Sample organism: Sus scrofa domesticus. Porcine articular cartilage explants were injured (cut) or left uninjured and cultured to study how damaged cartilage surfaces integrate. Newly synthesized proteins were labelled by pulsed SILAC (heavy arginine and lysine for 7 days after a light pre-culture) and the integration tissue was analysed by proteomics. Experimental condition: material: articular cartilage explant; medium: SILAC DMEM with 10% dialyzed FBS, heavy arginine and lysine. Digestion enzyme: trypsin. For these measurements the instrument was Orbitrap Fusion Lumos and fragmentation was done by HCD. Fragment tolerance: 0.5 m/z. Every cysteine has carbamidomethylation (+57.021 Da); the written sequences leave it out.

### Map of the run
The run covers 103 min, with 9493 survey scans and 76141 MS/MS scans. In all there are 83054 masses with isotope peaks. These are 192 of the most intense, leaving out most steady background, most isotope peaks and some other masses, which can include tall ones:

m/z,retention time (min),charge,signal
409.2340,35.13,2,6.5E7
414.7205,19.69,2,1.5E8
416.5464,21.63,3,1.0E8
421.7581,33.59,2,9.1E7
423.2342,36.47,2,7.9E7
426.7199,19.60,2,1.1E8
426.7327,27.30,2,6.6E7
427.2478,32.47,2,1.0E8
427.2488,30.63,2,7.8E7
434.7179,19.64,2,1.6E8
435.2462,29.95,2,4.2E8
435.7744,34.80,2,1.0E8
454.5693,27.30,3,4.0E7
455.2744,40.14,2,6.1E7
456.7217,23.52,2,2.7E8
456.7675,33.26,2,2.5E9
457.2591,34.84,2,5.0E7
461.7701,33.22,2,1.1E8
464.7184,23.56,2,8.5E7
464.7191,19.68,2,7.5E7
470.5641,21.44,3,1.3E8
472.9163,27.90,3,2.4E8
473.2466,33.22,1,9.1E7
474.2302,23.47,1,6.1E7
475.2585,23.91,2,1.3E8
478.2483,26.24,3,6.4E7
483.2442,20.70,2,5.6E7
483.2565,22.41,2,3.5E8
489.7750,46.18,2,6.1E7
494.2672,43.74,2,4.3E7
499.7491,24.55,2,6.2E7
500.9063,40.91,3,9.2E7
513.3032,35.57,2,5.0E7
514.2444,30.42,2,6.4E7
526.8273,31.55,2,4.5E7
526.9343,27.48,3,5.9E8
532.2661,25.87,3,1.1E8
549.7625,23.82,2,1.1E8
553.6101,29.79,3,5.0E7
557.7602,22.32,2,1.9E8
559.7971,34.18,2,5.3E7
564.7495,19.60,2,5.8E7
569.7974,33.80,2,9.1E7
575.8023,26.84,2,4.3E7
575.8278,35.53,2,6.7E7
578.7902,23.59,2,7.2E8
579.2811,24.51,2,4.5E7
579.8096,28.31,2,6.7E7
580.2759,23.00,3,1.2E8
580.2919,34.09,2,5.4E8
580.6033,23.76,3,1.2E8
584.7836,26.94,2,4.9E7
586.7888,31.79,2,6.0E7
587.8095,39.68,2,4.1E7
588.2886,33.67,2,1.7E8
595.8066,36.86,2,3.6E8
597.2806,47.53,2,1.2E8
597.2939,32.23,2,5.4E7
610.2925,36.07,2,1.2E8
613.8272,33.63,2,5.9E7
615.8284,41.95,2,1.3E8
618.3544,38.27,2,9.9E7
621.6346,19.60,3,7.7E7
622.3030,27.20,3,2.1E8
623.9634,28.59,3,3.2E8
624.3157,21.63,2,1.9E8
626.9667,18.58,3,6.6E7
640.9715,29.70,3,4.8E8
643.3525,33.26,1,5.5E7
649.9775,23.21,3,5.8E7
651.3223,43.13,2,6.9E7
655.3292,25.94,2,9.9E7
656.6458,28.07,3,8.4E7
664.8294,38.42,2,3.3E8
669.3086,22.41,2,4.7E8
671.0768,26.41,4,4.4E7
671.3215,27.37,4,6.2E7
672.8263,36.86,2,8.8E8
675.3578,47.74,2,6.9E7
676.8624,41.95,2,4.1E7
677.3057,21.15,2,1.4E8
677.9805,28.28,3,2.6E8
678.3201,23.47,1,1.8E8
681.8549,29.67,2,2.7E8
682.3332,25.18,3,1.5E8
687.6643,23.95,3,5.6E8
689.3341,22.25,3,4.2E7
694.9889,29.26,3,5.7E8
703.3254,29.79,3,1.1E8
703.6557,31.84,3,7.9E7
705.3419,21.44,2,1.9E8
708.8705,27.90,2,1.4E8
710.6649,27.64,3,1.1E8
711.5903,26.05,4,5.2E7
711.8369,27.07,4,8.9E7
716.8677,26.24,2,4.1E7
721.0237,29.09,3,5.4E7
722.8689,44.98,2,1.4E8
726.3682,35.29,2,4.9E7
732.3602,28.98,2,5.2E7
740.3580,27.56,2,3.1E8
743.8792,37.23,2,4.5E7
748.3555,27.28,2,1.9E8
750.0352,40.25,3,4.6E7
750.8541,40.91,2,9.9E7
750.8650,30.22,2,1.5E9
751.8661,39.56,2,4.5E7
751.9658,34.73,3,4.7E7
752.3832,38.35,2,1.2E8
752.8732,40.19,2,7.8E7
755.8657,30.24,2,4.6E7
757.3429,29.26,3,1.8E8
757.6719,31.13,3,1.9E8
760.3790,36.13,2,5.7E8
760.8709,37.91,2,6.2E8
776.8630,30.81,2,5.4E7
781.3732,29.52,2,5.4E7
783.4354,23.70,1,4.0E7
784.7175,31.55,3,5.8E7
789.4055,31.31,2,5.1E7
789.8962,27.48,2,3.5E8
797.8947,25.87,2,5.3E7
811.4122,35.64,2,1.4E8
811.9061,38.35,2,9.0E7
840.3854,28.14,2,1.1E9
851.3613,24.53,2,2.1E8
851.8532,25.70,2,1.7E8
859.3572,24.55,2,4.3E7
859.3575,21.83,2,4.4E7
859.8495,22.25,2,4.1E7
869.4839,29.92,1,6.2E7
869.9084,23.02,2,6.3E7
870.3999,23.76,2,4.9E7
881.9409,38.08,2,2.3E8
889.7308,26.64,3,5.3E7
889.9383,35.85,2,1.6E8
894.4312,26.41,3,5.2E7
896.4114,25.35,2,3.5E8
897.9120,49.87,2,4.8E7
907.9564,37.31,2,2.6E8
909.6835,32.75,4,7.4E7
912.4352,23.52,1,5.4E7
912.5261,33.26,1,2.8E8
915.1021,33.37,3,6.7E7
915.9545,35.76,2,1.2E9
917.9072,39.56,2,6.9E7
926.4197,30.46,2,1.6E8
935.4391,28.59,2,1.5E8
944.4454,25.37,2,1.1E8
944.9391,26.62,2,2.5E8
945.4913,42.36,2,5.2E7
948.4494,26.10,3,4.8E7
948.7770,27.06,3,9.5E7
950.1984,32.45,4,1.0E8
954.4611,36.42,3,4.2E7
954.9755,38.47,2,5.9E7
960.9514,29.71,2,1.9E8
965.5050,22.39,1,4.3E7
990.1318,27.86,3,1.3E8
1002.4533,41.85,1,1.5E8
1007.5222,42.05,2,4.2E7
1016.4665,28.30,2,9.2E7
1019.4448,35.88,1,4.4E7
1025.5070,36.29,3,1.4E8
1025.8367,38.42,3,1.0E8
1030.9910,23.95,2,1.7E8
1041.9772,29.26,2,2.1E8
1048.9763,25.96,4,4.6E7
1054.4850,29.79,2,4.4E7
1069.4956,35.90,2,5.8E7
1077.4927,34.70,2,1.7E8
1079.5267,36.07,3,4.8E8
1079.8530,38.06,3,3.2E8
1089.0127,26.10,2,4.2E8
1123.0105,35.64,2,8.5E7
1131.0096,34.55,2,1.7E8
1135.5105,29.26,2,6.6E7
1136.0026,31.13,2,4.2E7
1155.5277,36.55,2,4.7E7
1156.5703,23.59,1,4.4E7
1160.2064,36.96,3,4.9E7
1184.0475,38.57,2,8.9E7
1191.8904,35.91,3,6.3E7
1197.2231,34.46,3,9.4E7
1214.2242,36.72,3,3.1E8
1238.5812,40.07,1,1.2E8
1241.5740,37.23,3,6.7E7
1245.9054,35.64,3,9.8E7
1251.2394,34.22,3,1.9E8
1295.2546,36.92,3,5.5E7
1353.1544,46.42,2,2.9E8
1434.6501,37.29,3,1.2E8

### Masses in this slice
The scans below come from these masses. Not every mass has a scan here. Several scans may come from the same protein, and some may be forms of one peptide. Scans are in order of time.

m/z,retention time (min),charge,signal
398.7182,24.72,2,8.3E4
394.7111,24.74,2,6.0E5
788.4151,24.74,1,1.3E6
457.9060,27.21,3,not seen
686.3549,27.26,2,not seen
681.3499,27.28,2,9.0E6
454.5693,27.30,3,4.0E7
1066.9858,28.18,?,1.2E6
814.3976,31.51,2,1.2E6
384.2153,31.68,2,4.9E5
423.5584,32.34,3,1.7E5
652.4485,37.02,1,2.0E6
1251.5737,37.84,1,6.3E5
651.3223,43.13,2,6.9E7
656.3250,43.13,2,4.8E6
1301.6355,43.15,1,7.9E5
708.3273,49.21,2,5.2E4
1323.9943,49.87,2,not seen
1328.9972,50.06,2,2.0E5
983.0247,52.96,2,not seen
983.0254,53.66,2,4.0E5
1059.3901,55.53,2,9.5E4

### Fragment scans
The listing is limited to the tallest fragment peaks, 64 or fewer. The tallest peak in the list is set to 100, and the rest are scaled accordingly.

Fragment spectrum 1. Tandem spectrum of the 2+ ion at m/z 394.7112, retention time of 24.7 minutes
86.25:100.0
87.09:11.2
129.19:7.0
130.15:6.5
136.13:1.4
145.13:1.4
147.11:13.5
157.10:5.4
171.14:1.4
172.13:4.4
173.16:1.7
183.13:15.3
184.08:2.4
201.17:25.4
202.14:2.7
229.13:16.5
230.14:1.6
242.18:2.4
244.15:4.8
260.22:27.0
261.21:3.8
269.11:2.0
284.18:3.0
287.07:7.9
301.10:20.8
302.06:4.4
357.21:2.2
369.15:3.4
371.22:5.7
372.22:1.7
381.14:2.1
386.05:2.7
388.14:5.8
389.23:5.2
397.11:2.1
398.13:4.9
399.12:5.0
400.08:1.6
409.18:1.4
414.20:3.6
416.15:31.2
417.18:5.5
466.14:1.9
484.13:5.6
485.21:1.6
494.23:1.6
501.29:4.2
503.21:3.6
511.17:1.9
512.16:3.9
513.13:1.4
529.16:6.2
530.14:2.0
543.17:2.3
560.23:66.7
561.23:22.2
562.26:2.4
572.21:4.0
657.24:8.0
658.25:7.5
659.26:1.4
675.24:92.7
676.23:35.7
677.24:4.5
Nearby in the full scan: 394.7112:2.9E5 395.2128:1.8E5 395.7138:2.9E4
Peak assignments:
147.11: y(1)
260.22: y(2)
389.23: y(3)
503.21: y(4)
560.23: y(5)
675.24: y(6)
229.13: b(2)
529.16: b(5)
129.19: y(1)-H2O
242.18: y(2)-H2O
371.22: y(3)-H2O
657.24: y(6)-H2O
512.16: b(5)-NH3
201.17: a(2)
513.13: b(5)-NH3+i
530.14: b(5)+i
561.23: y(5)+i
676.23: y(6)+i
Hits:
1) LDGNEIK, probability 0.95

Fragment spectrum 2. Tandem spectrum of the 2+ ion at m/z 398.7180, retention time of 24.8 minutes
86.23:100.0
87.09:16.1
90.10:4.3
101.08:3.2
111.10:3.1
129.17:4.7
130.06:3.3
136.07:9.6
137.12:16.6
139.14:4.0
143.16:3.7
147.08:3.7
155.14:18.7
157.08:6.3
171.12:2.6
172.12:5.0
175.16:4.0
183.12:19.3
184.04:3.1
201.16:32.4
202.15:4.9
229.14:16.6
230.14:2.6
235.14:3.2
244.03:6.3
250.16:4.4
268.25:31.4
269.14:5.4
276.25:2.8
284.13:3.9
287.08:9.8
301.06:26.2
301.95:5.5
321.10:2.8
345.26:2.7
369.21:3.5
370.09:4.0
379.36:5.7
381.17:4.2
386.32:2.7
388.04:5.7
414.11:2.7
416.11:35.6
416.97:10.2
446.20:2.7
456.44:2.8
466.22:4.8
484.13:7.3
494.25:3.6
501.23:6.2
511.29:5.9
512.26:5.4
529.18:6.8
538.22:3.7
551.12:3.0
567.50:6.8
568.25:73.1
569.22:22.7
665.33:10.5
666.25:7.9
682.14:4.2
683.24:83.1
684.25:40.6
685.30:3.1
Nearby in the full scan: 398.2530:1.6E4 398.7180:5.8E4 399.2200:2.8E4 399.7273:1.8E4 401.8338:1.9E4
Compared with scan 1, this peptide measures about 8.01 Da heavier. The peaks in common include that scan's b(2) and b(5). Shifted by that mass: that scan's y(1) to 155.14, y(2) to 268.25, y(5) to 568.25, y(6) to 683.24.
Peak assignments:
155.14: y(1)
268.25: y(2)
568.25: y(5)
683.24: y(6)
229.14: b(2)
529.18: b(5)
137.12: y(1)-H2O
250.16: y(2)-H2O
494.25: y(4)-NH3
665.33: y(6)-H2O
201.16: a(2)
501.23: a(5)
569.22: y(5)+i
684.25: y(6)+i
Hits:
1) LDGNEIK(+8), probability 0.99

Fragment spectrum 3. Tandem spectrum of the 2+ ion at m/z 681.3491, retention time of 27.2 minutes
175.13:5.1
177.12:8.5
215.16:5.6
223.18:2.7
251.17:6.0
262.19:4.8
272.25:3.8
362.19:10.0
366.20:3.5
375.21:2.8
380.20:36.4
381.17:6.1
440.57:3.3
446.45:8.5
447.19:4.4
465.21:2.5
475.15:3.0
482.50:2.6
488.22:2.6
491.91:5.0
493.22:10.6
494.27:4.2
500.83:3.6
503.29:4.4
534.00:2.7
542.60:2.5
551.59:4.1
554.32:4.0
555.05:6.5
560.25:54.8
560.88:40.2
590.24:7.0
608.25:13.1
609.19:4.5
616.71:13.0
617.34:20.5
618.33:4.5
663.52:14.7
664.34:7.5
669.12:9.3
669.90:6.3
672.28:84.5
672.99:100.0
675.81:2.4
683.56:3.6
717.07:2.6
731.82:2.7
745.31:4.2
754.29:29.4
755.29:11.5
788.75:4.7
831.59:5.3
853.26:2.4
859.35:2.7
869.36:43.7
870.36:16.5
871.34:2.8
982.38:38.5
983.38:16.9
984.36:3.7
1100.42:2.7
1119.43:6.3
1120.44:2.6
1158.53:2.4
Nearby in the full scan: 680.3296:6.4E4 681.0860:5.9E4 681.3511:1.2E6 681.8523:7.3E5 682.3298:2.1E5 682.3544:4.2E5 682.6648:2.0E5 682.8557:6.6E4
Peak assignments:
175.13: y(1)
262.19: y(2)
375.21: y(3)
503.29: y(4)
617.34: y(5)
754.29: y(6)
869.36: y(7)
982.38: y(8)
1119.43: y(9)
560.25: y(9)^2
616.71: y(10)^2
380.20: b(3)
493.22: b(4)
608.25: b(5)
745.31: b(6)
859.35: b(7)
1100.42: b(9)
362.19: b(3)-H2O
475.15: b(4)-H2O
590.24: b(5)-H2O
215.16: a(2)
465.21: a(4)
672.28: p-H2O^2
381.17: b(3)+i
494.27: b(4)+i
609.19: b(5)+i
618.33: y(5)+i
755.29: y(6)+i
870.36: y(7)+i
983.38: y(8)+i
1120.44: y(9)+i
Hits:
1) ELHLDHNQISR, probability 0.99

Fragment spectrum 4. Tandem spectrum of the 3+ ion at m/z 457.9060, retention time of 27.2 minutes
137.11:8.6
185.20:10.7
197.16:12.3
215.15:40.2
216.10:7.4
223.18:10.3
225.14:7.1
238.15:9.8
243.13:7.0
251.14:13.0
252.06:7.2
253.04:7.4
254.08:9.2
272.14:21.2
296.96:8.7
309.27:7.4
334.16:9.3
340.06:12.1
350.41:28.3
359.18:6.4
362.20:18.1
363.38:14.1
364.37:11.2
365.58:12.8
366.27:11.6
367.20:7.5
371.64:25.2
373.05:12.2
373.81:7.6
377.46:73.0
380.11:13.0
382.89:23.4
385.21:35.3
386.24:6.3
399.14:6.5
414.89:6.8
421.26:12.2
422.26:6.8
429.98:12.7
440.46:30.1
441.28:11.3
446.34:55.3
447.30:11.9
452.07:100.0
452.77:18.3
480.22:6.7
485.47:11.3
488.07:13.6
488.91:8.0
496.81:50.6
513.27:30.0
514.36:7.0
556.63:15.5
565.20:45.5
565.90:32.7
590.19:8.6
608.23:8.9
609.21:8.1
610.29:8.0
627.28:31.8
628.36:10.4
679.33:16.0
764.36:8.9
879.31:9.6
Against scan 3, the neutral mass is about 10.01 Da heavier. Recurring here: that scan's b(3) and b(5). Moved by the same mass: scan 3's y(1) to 185.20, y(2) to 272.14, y(3) to 385.21, y(4) to 513.27, y(5) to 627.28.
Peak assignments:
185.20: y(1)
272.14: y(2)
385.21: y(3)
513.27: y(4)
627.28: y(5)
764.36: y(6)
382.89: y(6)^2
879.31: y(7)
440.46: y(7)^2
496.81: y(8)^2
565.20: y(9)^2
377.46: y(9)^3
414.89: y(10)^3
243.13: b(2)
380.11: b(3)
608.23: b(5)
254.08: y(2)-H2O
225.14: b(2)-H2O
362.20: b(3)-H2O
421.26: b(7)-H2O^2
215.15: a(2)
452.07: p-H2O^3
386.24: y(3)+i
514.36: y(4)+i
628.36: y(5)+i
Hits:
1) ELHLDHNQISR(+10), probability 0.99

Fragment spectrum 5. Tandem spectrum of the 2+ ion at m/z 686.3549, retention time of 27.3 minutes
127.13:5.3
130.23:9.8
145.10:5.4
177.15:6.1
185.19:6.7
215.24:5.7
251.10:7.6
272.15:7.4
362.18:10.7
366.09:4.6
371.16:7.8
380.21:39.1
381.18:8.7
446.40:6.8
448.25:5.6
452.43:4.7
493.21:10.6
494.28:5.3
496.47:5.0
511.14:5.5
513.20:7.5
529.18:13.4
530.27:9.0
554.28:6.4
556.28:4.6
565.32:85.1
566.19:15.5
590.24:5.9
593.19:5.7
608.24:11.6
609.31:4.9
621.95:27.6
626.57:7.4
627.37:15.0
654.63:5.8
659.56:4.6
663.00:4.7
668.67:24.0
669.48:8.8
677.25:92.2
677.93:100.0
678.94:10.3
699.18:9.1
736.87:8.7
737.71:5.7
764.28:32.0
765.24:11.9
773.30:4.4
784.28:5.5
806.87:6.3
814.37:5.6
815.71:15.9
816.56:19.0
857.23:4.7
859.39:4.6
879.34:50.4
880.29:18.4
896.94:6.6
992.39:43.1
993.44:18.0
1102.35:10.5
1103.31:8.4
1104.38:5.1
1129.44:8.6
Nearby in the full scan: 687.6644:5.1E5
Same neutral mass as scan 4, at another charge and at about the same time. Shared peaks include that scan's b(5), y(1), y(2), y(4), y(5), y(6), y(7) and y(9)^2.
Peak assignments:
185.19: y(1)
272.15: y(2)
513.20: y(4)
627.37: y(5)
764.28: y(6)
879.34: y(7)
992.39: y(8)
1129.44: y(9)
565.32: y(9)^2
621.95: y(10)^2
380.21: b(3)
493.21: b(4)
608.24: b(5)
859.39: b(7)
362.18: b(3)-H2O
590.24: b(5)-H2O
215.24: a(2)
677.25: p-H2O^2
381.18: b(3)+i
765.24: y(6)+i
880.29: y(7)+i
993.44: y(8)+i
Hits:
1) ELHLDHNQISR(+10), probability 0.99

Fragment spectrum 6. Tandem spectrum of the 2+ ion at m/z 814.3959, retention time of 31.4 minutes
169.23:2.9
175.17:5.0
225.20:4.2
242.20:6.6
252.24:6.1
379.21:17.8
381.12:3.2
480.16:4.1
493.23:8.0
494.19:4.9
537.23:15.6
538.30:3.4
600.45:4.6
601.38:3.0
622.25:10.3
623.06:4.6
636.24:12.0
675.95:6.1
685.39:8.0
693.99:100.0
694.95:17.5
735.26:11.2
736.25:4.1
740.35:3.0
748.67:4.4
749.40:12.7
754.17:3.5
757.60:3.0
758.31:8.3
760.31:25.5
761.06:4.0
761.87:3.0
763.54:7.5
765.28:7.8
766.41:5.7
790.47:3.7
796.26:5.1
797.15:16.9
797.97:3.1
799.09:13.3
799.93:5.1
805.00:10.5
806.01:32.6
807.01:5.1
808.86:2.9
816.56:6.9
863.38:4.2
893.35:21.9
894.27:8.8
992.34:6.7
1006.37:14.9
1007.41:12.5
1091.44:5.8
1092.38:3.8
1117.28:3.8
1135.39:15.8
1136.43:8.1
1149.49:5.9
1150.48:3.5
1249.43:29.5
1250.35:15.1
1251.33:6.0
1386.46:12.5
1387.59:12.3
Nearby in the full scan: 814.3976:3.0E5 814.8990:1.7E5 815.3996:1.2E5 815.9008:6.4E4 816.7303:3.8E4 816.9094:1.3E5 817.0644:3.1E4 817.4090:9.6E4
Peak assignments:
175.17: y(1)
480.16: y(4)
537.23: y(5)
636.24: y(6)
765.28: y(7)
893.35: y(8)
1006.37: y(9)
1135.39: y(10)
1249.43: y(11)
1386.46: y(12)
693.99: y(12)^2
758.31: y(13)^2
242.20: b(2)
379.21: b(3)
493.23: b(4)
622.25: b(5)
735.26: b(6)
863.38: b(7)
992.34: b(8)
1091.44: b(9)
225.20: b(2)-NH3
538.30: y(5)+i
623.06: b(5)+i
736.25: b(6)+i
894.27: y(8)+i
1092.38: b(9)+i
1136.43: y(10)+i
1250.35: y(11)+i
1387.59: y(12)+i
Hits:
1) LQHNEIQEVGSSMR, probability 0.99

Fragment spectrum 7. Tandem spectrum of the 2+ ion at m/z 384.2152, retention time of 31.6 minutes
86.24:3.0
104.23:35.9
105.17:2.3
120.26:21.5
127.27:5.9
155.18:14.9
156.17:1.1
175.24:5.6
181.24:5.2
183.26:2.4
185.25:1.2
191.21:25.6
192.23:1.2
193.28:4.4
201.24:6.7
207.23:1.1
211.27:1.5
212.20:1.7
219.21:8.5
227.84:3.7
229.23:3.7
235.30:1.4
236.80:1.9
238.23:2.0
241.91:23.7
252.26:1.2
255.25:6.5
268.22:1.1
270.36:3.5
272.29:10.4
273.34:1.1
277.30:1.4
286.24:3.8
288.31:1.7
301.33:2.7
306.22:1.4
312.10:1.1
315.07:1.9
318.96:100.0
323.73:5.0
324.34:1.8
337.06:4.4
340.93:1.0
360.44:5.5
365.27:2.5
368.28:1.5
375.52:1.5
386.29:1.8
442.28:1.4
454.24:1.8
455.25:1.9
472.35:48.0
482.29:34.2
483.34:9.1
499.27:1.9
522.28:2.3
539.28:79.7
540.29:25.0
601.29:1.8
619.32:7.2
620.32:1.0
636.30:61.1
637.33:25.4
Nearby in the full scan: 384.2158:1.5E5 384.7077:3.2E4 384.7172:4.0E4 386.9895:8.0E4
Peak assignments:
175.24: y(1)
272.29: y(2)
482.29: y(4)
241.91: y(4)^2
539.28: y(5)
270.36: y(5)^2
636.30: y(6)
318.96: y(6)^2
229.23: b(2)
286.24: b(3)
255.25: y(2)-NH3
522.28: y(5)-NH3
619.32: y(6)-NH3
365.27: b(4)-H2O
201.24: a(2)
86.24: Imm-L/I
483.34: y(4)+i
540.29: y(5)+i
620.32: y(6)-NH3+i
637.33: y(6)+i
Hits:
1) MPGPLPR, probability 0.75
2) anything else, probability 0.25

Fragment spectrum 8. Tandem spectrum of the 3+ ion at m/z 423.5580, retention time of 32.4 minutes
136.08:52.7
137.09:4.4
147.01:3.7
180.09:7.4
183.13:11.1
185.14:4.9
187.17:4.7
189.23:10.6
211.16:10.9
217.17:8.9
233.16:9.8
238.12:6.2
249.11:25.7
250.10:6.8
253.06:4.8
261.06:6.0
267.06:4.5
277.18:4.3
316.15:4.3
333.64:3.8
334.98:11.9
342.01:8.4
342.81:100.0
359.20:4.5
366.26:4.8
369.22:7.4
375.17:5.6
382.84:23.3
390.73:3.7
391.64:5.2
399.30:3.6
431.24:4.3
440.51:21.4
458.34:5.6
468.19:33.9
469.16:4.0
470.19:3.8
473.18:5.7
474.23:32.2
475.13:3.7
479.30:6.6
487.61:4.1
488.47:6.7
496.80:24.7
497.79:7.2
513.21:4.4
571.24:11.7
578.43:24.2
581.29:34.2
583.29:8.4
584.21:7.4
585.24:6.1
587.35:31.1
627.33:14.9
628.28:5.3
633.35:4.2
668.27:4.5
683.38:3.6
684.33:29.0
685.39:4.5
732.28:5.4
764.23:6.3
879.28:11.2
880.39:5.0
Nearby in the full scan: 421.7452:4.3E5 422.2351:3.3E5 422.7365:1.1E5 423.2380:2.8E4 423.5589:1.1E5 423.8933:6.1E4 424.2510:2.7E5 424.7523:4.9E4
Peak assignments:
185.14: y(1)
399.30: y(3)
513.21: y(4)
627.33: y(5)
382.84: y(6)^2
879.28: y(7)
440.51: y(7)^2
496.80: y(8)^2
578.43: y(9)^2
277.18: b(2)
249.11: a(2)
136.08: Imm-Y
628.28: y(5)+i
880.39: y(7)+i
Hits:
1) LYLDHNNLTR(+10), probability 0.99

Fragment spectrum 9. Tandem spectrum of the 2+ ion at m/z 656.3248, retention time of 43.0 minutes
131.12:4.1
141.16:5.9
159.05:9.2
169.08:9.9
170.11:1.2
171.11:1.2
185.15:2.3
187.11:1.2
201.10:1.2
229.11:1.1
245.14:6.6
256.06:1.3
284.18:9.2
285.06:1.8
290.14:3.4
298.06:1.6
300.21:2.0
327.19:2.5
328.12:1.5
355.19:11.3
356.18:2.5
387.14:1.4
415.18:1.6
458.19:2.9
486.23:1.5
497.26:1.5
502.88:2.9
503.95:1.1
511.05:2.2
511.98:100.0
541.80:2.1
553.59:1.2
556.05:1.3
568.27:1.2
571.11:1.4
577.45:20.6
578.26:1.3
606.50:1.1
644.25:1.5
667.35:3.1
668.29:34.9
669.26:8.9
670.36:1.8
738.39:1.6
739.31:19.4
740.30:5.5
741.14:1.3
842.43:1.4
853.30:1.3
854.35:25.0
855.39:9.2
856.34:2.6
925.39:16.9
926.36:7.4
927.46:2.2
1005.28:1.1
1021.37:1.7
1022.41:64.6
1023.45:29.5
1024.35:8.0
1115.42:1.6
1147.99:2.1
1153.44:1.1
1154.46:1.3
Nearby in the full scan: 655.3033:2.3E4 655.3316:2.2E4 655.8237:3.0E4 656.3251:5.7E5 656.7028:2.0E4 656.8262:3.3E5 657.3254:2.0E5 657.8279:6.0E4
Peak assignments:
185.15: y(1)
668.29: y(5)
739.31: y(6)
925.39: y(8)
1022.41: y(9)
511.98: y(9)^2
577.45: y(10)^2
159.05: b(2)
290.14: b(3)
644.25: b(7)
502.88: y(9)-H2O^2
131.12: a(2)
854.35: y(7) or b(9)
669.26: y(5)+i
740.30: y(6)+i
926.36: y(8)+i
1023.45: y(9)+i
Hits:
1) SAMPADAPLCLR(+10), probability 0.99

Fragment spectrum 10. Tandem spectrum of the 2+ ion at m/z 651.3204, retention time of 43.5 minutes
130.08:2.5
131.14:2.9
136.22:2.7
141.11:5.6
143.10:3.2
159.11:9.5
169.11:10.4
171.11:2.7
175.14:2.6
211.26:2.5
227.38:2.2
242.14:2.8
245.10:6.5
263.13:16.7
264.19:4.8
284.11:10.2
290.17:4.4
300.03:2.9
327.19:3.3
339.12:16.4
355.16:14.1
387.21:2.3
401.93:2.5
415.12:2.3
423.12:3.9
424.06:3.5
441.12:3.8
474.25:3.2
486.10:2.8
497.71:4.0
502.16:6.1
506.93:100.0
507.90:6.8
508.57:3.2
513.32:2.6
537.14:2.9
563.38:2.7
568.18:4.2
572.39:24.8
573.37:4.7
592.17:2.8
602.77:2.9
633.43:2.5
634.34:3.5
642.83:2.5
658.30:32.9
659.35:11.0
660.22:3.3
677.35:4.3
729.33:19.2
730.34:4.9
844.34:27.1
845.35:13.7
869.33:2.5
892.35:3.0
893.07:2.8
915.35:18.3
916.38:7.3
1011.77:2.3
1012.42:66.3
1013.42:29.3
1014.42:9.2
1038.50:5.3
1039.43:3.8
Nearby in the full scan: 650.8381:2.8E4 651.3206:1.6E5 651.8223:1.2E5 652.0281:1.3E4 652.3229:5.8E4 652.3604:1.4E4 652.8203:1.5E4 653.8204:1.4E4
Relative to scan 9, this peptide measures about 10.01 Da lighter. Recurring here: that scan's b(2) and b(3). Shifted by that mass: scan 9's y(1) to 175.14, y(5) to 658.30, y(6) to 729.33, y(8) to 915.35, y(9) to 1012.42.
Peak assignments:
175.14: y(1)
658.30: y(5)
729.33: y(6)
844.34: y(7)
915.35: y(8)
1012.42: y(9)
506.93: y(9)^2
572.39: y(10)^2
159.11: b(2)
290.17: b(3)
387.21: b(4)
1014.42: b(10)
141.11: b(2)-H2O
659.35: y(5)+i
730.34: y(6)+i
845.35: y(7)+i
916.38: y(8)+i
1013.42: y(9)+i
Hits:
1) SAMPADAPLCLR, probability 0.99

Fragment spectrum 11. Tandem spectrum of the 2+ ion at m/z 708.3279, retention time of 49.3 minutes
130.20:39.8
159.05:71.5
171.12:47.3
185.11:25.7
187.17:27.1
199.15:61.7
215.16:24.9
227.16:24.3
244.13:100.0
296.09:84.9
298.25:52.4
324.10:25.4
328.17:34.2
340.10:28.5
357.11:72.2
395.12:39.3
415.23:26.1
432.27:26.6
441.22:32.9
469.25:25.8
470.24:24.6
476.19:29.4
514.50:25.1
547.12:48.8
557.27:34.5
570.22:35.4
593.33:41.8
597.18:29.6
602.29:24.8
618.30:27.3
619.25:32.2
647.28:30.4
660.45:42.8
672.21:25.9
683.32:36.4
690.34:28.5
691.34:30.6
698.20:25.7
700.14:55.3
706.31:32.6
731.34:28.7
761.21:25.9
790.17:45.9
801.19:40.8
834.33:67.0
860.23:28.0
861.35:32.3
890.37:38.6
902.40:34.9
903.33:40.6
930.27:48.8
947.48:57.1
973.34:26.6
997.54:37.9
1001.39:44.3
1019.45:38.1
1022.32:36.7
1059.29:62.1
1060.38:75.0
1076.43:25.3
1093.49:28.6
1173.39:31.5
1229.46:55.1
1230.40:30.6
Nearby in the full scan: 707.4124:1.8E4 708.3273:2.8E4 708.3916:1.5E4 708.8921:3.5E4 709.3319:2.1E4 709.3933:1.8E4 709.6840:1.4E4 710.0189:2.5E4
Peak assignments:
185.11: y(1)
557.27: y(4)
672.21: y(5)
801.19: y(6)
930.27: y(7)
1059.29: y(8)
1229.46: y(10)
244.13: b(2)
357.11: b(3)
340.10: b(3)-NH3
597.18: b(5)-H2O
1230.40: y(10)+i
Hits:
1) WGLEEEDFQPR(+10), probability 0.99

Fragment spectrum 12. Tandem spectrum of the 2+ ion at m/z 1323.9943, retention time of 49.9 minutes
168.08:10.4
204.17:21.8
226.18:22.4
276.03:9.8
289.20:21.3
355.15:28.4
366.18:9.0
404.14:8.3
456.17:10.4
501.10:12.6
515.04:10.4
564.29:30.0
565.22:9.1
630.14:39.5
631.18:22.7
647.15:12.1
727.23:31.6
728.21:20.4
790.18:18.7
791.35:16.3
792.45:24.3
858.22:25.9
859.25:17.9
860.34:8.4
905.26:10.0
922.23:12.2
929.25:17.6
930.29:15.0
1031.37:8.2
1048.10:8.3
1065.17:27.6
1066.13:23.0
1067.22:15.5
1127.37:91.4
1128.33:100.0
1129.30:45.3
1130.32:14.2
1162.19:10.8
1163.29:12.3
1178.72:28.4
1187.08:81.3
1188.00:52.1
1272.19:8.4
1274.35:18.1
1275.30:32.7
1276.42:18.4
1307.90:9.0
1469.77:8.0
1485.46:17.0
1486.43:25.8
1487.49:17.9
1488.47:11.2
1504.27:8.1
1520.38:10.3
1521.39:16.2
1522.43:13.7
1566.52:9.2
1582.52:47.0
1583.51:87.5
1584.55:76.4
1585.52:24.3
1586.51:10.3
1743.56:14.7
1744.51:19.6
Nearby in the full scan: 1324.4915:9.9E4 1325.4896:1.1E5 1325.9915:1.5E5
Peak assignments:
289.20: y(2)
404.14: y(3)
564.29: y(4)
727.23: y(5)
858.22: y(6)
929.25: y(7)
1127.37: y(9)
1274.35: y(10)
1485.46: y(12)
1582.52: y(13)
276.03: b(2)
501.10: b(4)
630.14: b(5)
790.18: b(6)
905.26: b(7)
1065.17: b(8)
1162.19: b(9)
1520.38: b(12)
355.15: b(3)-H2O
1048.10: b(8)-NH3
565.22: y(4)+i
859.25: y(6)+i
1066.13: b(8)+i
Hits:
1) DCPQECDCPPNFPTAMYCDNR, probability 0.99

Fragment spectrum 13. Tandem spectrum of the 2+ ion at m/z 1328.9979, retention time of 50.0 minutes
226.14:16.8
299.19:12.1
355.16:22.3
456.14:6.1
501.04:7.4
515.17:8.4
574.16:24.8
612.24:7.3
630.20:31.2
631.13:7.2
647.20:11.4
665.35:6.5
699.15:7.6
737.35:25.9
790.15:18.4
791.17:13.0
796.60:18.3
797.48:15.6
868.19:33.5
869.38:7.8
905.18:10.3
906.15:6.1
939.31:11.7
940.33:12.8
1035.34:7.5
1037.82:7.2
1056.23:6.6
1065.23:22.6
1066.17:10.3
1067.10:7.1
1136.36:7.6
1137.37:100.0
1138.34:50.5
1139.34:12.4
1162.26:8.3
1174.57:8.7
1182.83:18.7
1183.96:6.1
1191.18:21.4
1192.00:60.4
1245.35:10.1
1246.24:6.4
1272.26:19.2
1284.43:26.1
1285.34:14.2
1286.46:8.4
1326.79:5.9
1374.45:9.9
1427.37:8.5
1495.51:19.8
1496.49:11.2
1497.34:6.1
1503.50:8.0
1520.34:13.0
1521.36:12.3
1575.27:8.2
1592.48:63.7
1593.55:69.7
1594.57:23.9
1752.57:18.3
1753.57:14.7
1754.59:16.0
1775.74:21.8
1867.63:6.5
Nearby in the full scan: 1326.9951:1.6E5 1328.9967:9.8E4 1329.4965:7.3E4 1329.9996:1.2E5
Relative to scan 12, this peptide measures about 10.01 Da heavier. The peaks in common include scan 12's b(4), b(5), b(6), b(7), b(8), b(9) and b(12). Shifted by that mass: that scan's y(2) to 299.19, y(4) to 574.16, y(5) to 737.35, y(6) to 868.19, y(7) to 939.31.
Peak assignments:
299.19: y(2)
574.16: y(4)
737.35: y(5)
868.19: y(6)
939.31: y(7)
1137.37: y(9)
1284.43: y(10)
1495.51: y(12)
1592.48: y(13)
1752.57: y(14)
1867.63: y(15)
501.04: b(4)
630.20: b(5)
790.15: b(6)
905.18: b(7)
1065.23: b(8)
1162.26: b(9)
1520.34: b(12)
355.16: b(3)-H2O
612.24: b(5)-H2O
1503.50: b(12)-NH3
631.13: b(5)+i
869.38: y(6)+i
906.15: b(7)+i
1066.17: b(8)+i
1138.34: y(9)+i
1285.34: y(10)+i
1496.49: y(12)+i
1521.36: b(12)+i
1593.55: y(13)+i
1753.57: y(14)+i
Hits:
1) DCPQECDCPPNFPTAMYCDNR(+10), probability 0.99

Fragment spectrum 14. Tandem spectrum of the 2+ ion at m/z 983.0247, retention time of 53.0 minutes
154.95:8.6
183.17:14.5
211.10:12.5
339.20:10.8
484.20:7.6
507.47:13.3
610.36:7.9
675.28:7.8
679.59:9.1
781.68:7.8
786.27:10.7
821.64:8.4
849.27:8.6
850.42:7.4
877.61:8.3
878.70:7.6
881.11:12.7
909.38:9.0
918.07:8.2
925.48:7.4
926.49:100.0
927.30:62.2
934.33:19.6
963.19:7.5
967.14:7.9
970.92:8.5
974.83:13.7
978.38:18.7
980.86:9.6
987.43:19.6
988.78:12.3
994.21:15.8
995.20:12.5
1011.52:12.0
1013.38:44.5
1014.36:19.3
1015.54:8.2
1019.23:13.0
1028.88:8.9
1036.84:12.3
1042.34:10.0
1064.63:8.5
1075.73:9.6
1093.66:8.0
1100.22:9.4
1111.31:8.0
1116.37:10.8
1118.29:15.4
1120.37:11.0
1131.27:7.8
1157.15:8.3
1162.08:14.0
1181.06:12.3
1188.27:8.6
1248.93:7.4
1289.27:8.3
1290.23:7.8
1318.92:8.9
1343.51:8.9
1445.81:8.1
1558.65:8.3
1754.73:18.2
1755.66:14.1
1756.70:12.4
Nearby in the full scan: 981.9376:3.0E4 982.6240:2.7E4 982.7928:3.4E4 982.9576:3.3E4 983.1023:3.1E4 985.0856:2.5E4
Peak assignments:
484.20: y(4)
987.43: y(8)
1116.37: y(9)
1343.51: y(11)
1558.65: y(13)
1754.73: y(15)
926.49: y(16)^2
211.10: b(2)
849.27: b(8)
978.38: b(9)
339.20: y(3)-NH3
183.17: a(2)
1755.66: y(15)+i
Hits:
1) IPPVNTNLENLYLQGNR(+10), probability 0.70
2) anything else, probability 0.30

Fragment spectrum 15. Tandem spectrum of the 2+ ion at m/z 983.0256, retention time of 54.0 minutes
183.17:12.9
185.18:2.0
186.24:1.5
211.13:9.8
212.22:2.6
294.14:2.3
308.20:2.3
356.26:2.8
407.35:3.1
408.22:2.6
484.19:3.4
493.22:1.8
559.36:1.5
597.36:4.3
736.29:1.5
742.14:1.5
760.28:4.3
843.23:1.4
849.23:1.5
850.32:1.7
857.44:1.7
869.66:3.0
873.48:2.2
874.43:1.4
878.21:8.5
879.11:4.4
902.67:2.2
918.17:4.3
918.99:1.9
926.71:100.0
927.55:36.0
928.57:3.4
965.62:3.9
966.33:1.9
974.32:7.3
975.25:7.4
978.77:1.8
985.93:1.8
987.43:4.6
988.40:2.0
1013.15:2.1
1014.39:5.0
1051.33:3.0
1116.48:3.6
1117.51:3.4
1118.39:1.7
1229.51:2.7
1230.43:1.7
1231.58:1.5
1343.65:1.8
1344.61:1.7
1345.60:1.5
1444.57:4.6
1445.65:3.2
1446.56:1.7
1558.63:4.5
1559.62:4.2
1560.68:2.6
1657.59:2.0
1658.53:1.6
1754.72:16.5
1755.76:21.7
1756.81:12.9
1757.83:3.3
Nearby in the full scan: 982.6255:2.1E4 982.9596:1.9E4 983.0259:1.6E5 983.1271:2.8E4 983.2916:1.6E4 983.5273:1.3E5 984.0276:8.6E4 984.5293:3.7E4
Peak assignments:
185.18: y(1)
356.26: y(3)
484.19: y(4)
597.36: y(5)
760.28: y(6)
873.48: y(7)
987.43: y(8)
1116.48: y(9)
1229.51: y(10)
1444.57: y(12)
1558.63: y(13)
1657.59: y(14)
1754.72: y(15)
878.21: y(15)^2
926.71: y(16)^2
211.13: b(2)
308.20: b(3)
407.35: b(4)
183.17: a(2)
874.43: y(7)+i
988.40: y(8)+i
1230.43: y(10)+i
1445.65: y(12)+i
1559.62: y(13)+i
1658.53: y(14)+i
1755.76: y(15)+i
Hits:
1) IPPVNTNLENLYLQGNR(+10), probability 0.99

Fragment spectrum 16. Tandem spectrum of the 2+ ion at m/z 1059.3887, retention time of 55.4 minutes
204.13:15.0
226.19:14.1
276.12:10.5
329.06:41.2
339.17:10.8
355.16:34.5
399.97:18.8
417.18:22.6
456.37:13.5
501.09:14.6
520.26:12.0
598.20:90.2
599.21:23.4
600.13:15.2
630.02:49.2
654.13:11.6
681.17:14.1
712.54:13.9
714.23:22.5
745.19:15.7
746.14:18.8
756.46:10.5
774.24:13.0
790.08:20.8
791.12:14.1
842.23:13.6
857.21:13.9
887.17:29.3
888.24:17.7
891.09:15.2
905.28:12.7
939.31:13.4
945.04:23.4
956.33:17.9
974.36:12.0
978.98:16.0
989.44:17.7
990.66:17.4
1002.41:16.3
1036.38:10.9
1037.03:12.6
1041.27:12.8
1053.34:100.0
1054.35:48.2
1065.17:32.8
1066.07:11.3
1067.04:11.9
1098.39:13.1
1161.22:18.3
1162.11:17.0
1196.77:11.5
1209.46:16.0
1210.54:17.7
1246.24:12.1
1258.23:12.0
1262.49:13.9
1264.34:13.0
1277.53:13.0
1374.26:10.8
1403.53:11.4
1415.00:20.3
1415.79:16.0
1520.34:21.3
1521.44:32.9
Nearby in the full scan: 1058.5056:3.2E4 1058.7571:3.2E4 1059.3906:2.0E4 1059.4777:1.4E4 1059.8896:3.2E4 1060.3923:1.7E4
Relative to scan 12, the neutral mass is about 529.21 Da lighter. Shared peaks include that scan's b(2), b(5), b(6), b(7), b(8) and b(12). Moved by the same mass: scan 12's y(6) to 329.06 (y(2) here), y(7) to 399.97 (y(3) here), y(9) to 598.20 (y(5) here), y(10) to 745.19 (y(6) here), y(12) to 956.33 (y(8) here).
Peak assignments:
329.06: y(2)
399.97: y(3)
598.20: y(5)
745.19: y(6)
956.33: y(8)
1053.34: y(9)
276.12: b(2)
630.02: b(5)
790.08: b(6)
905.28: b(7)
1065.17: b(8)
1520.34: b(12)
842.23: y(7)-NH3
939.31: y(8)-NH3
1036.38: y(9)-NH3
355.16: b(3)-H2O
887.17: b(7)-H2O
501.09: y(4) or b(4)
599.21: y(5)+i
1054.35: y(9)+i
1066.07: b(8)+i
Hits:
1) DCPQECDCPPNFPTAM(ox)Y, probability 0.98

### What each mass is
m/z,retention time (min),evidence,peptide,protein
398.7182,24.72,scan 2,LDGNEIK(+8),FMOD
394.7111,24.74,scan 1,LDGNEIK,FMOD
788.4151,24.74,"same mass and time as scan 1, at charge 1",LDGNEIK,FMOD
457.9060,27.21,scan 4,ELHLDHNQISR(+10),FMOD
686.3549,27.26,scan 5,ELHLDHNQISR(+10),FMOD
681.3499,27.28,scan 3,ELHLDHNQISR,FMOD
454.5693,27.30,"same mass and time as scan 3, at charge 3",ELHLDHNQISR,FMOD
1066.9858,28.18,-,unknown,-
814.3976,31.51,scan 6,LQHNEIQEVGSSMR,FMOD
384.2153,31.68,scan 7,MPGPLPR (uncertain),"FMOD, if the peptide is right"
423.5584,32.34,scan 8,LYLDHNNLTR(+10),FMOD
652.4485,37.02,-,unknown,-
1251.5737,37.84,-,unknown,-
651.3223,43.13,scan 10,SAMPADAPLCLR,FMOD
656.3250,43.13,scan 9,SAMPADAPLCLR(+10),FMOD
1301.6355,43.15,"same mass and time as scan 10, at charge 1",SAMPADAPLCLR,FMOD
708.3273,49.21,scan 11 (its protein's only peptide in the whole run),WGLEEEDFQPR(+10),P3H4 (rests on one peptide)
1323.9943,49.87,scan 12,DCPQECDCPPNFPTAMYCDNR,FMOD
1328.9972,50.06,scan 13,DCPQECDCPPNFPTAMYCDNR(+10),FMOD
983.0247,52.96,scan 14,IPPVNTNLENLYLQGNR(+10) (uncertain),"FMOD, if the peptide is right"
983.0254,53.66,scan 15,IPPVNTNLENLYLQGNR(+10),FMOD
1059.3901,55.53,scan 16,DCPQECDCPPNFPTAM(ox)Y,FMOD

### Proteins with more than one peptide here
- Scans 1, 2, 3, 4, 5, 6, 8, 9, 10, 12, 13, 15 and 16: 8 peptides of Fibromodulin (FMOD, A0A8D1W6S0). These scans cover residues 75-95, 160-169, 180-190, 207-220, 308-324, 350-356 and 358-369 of its 376 residues. Scans 7 and 14 may belong here too.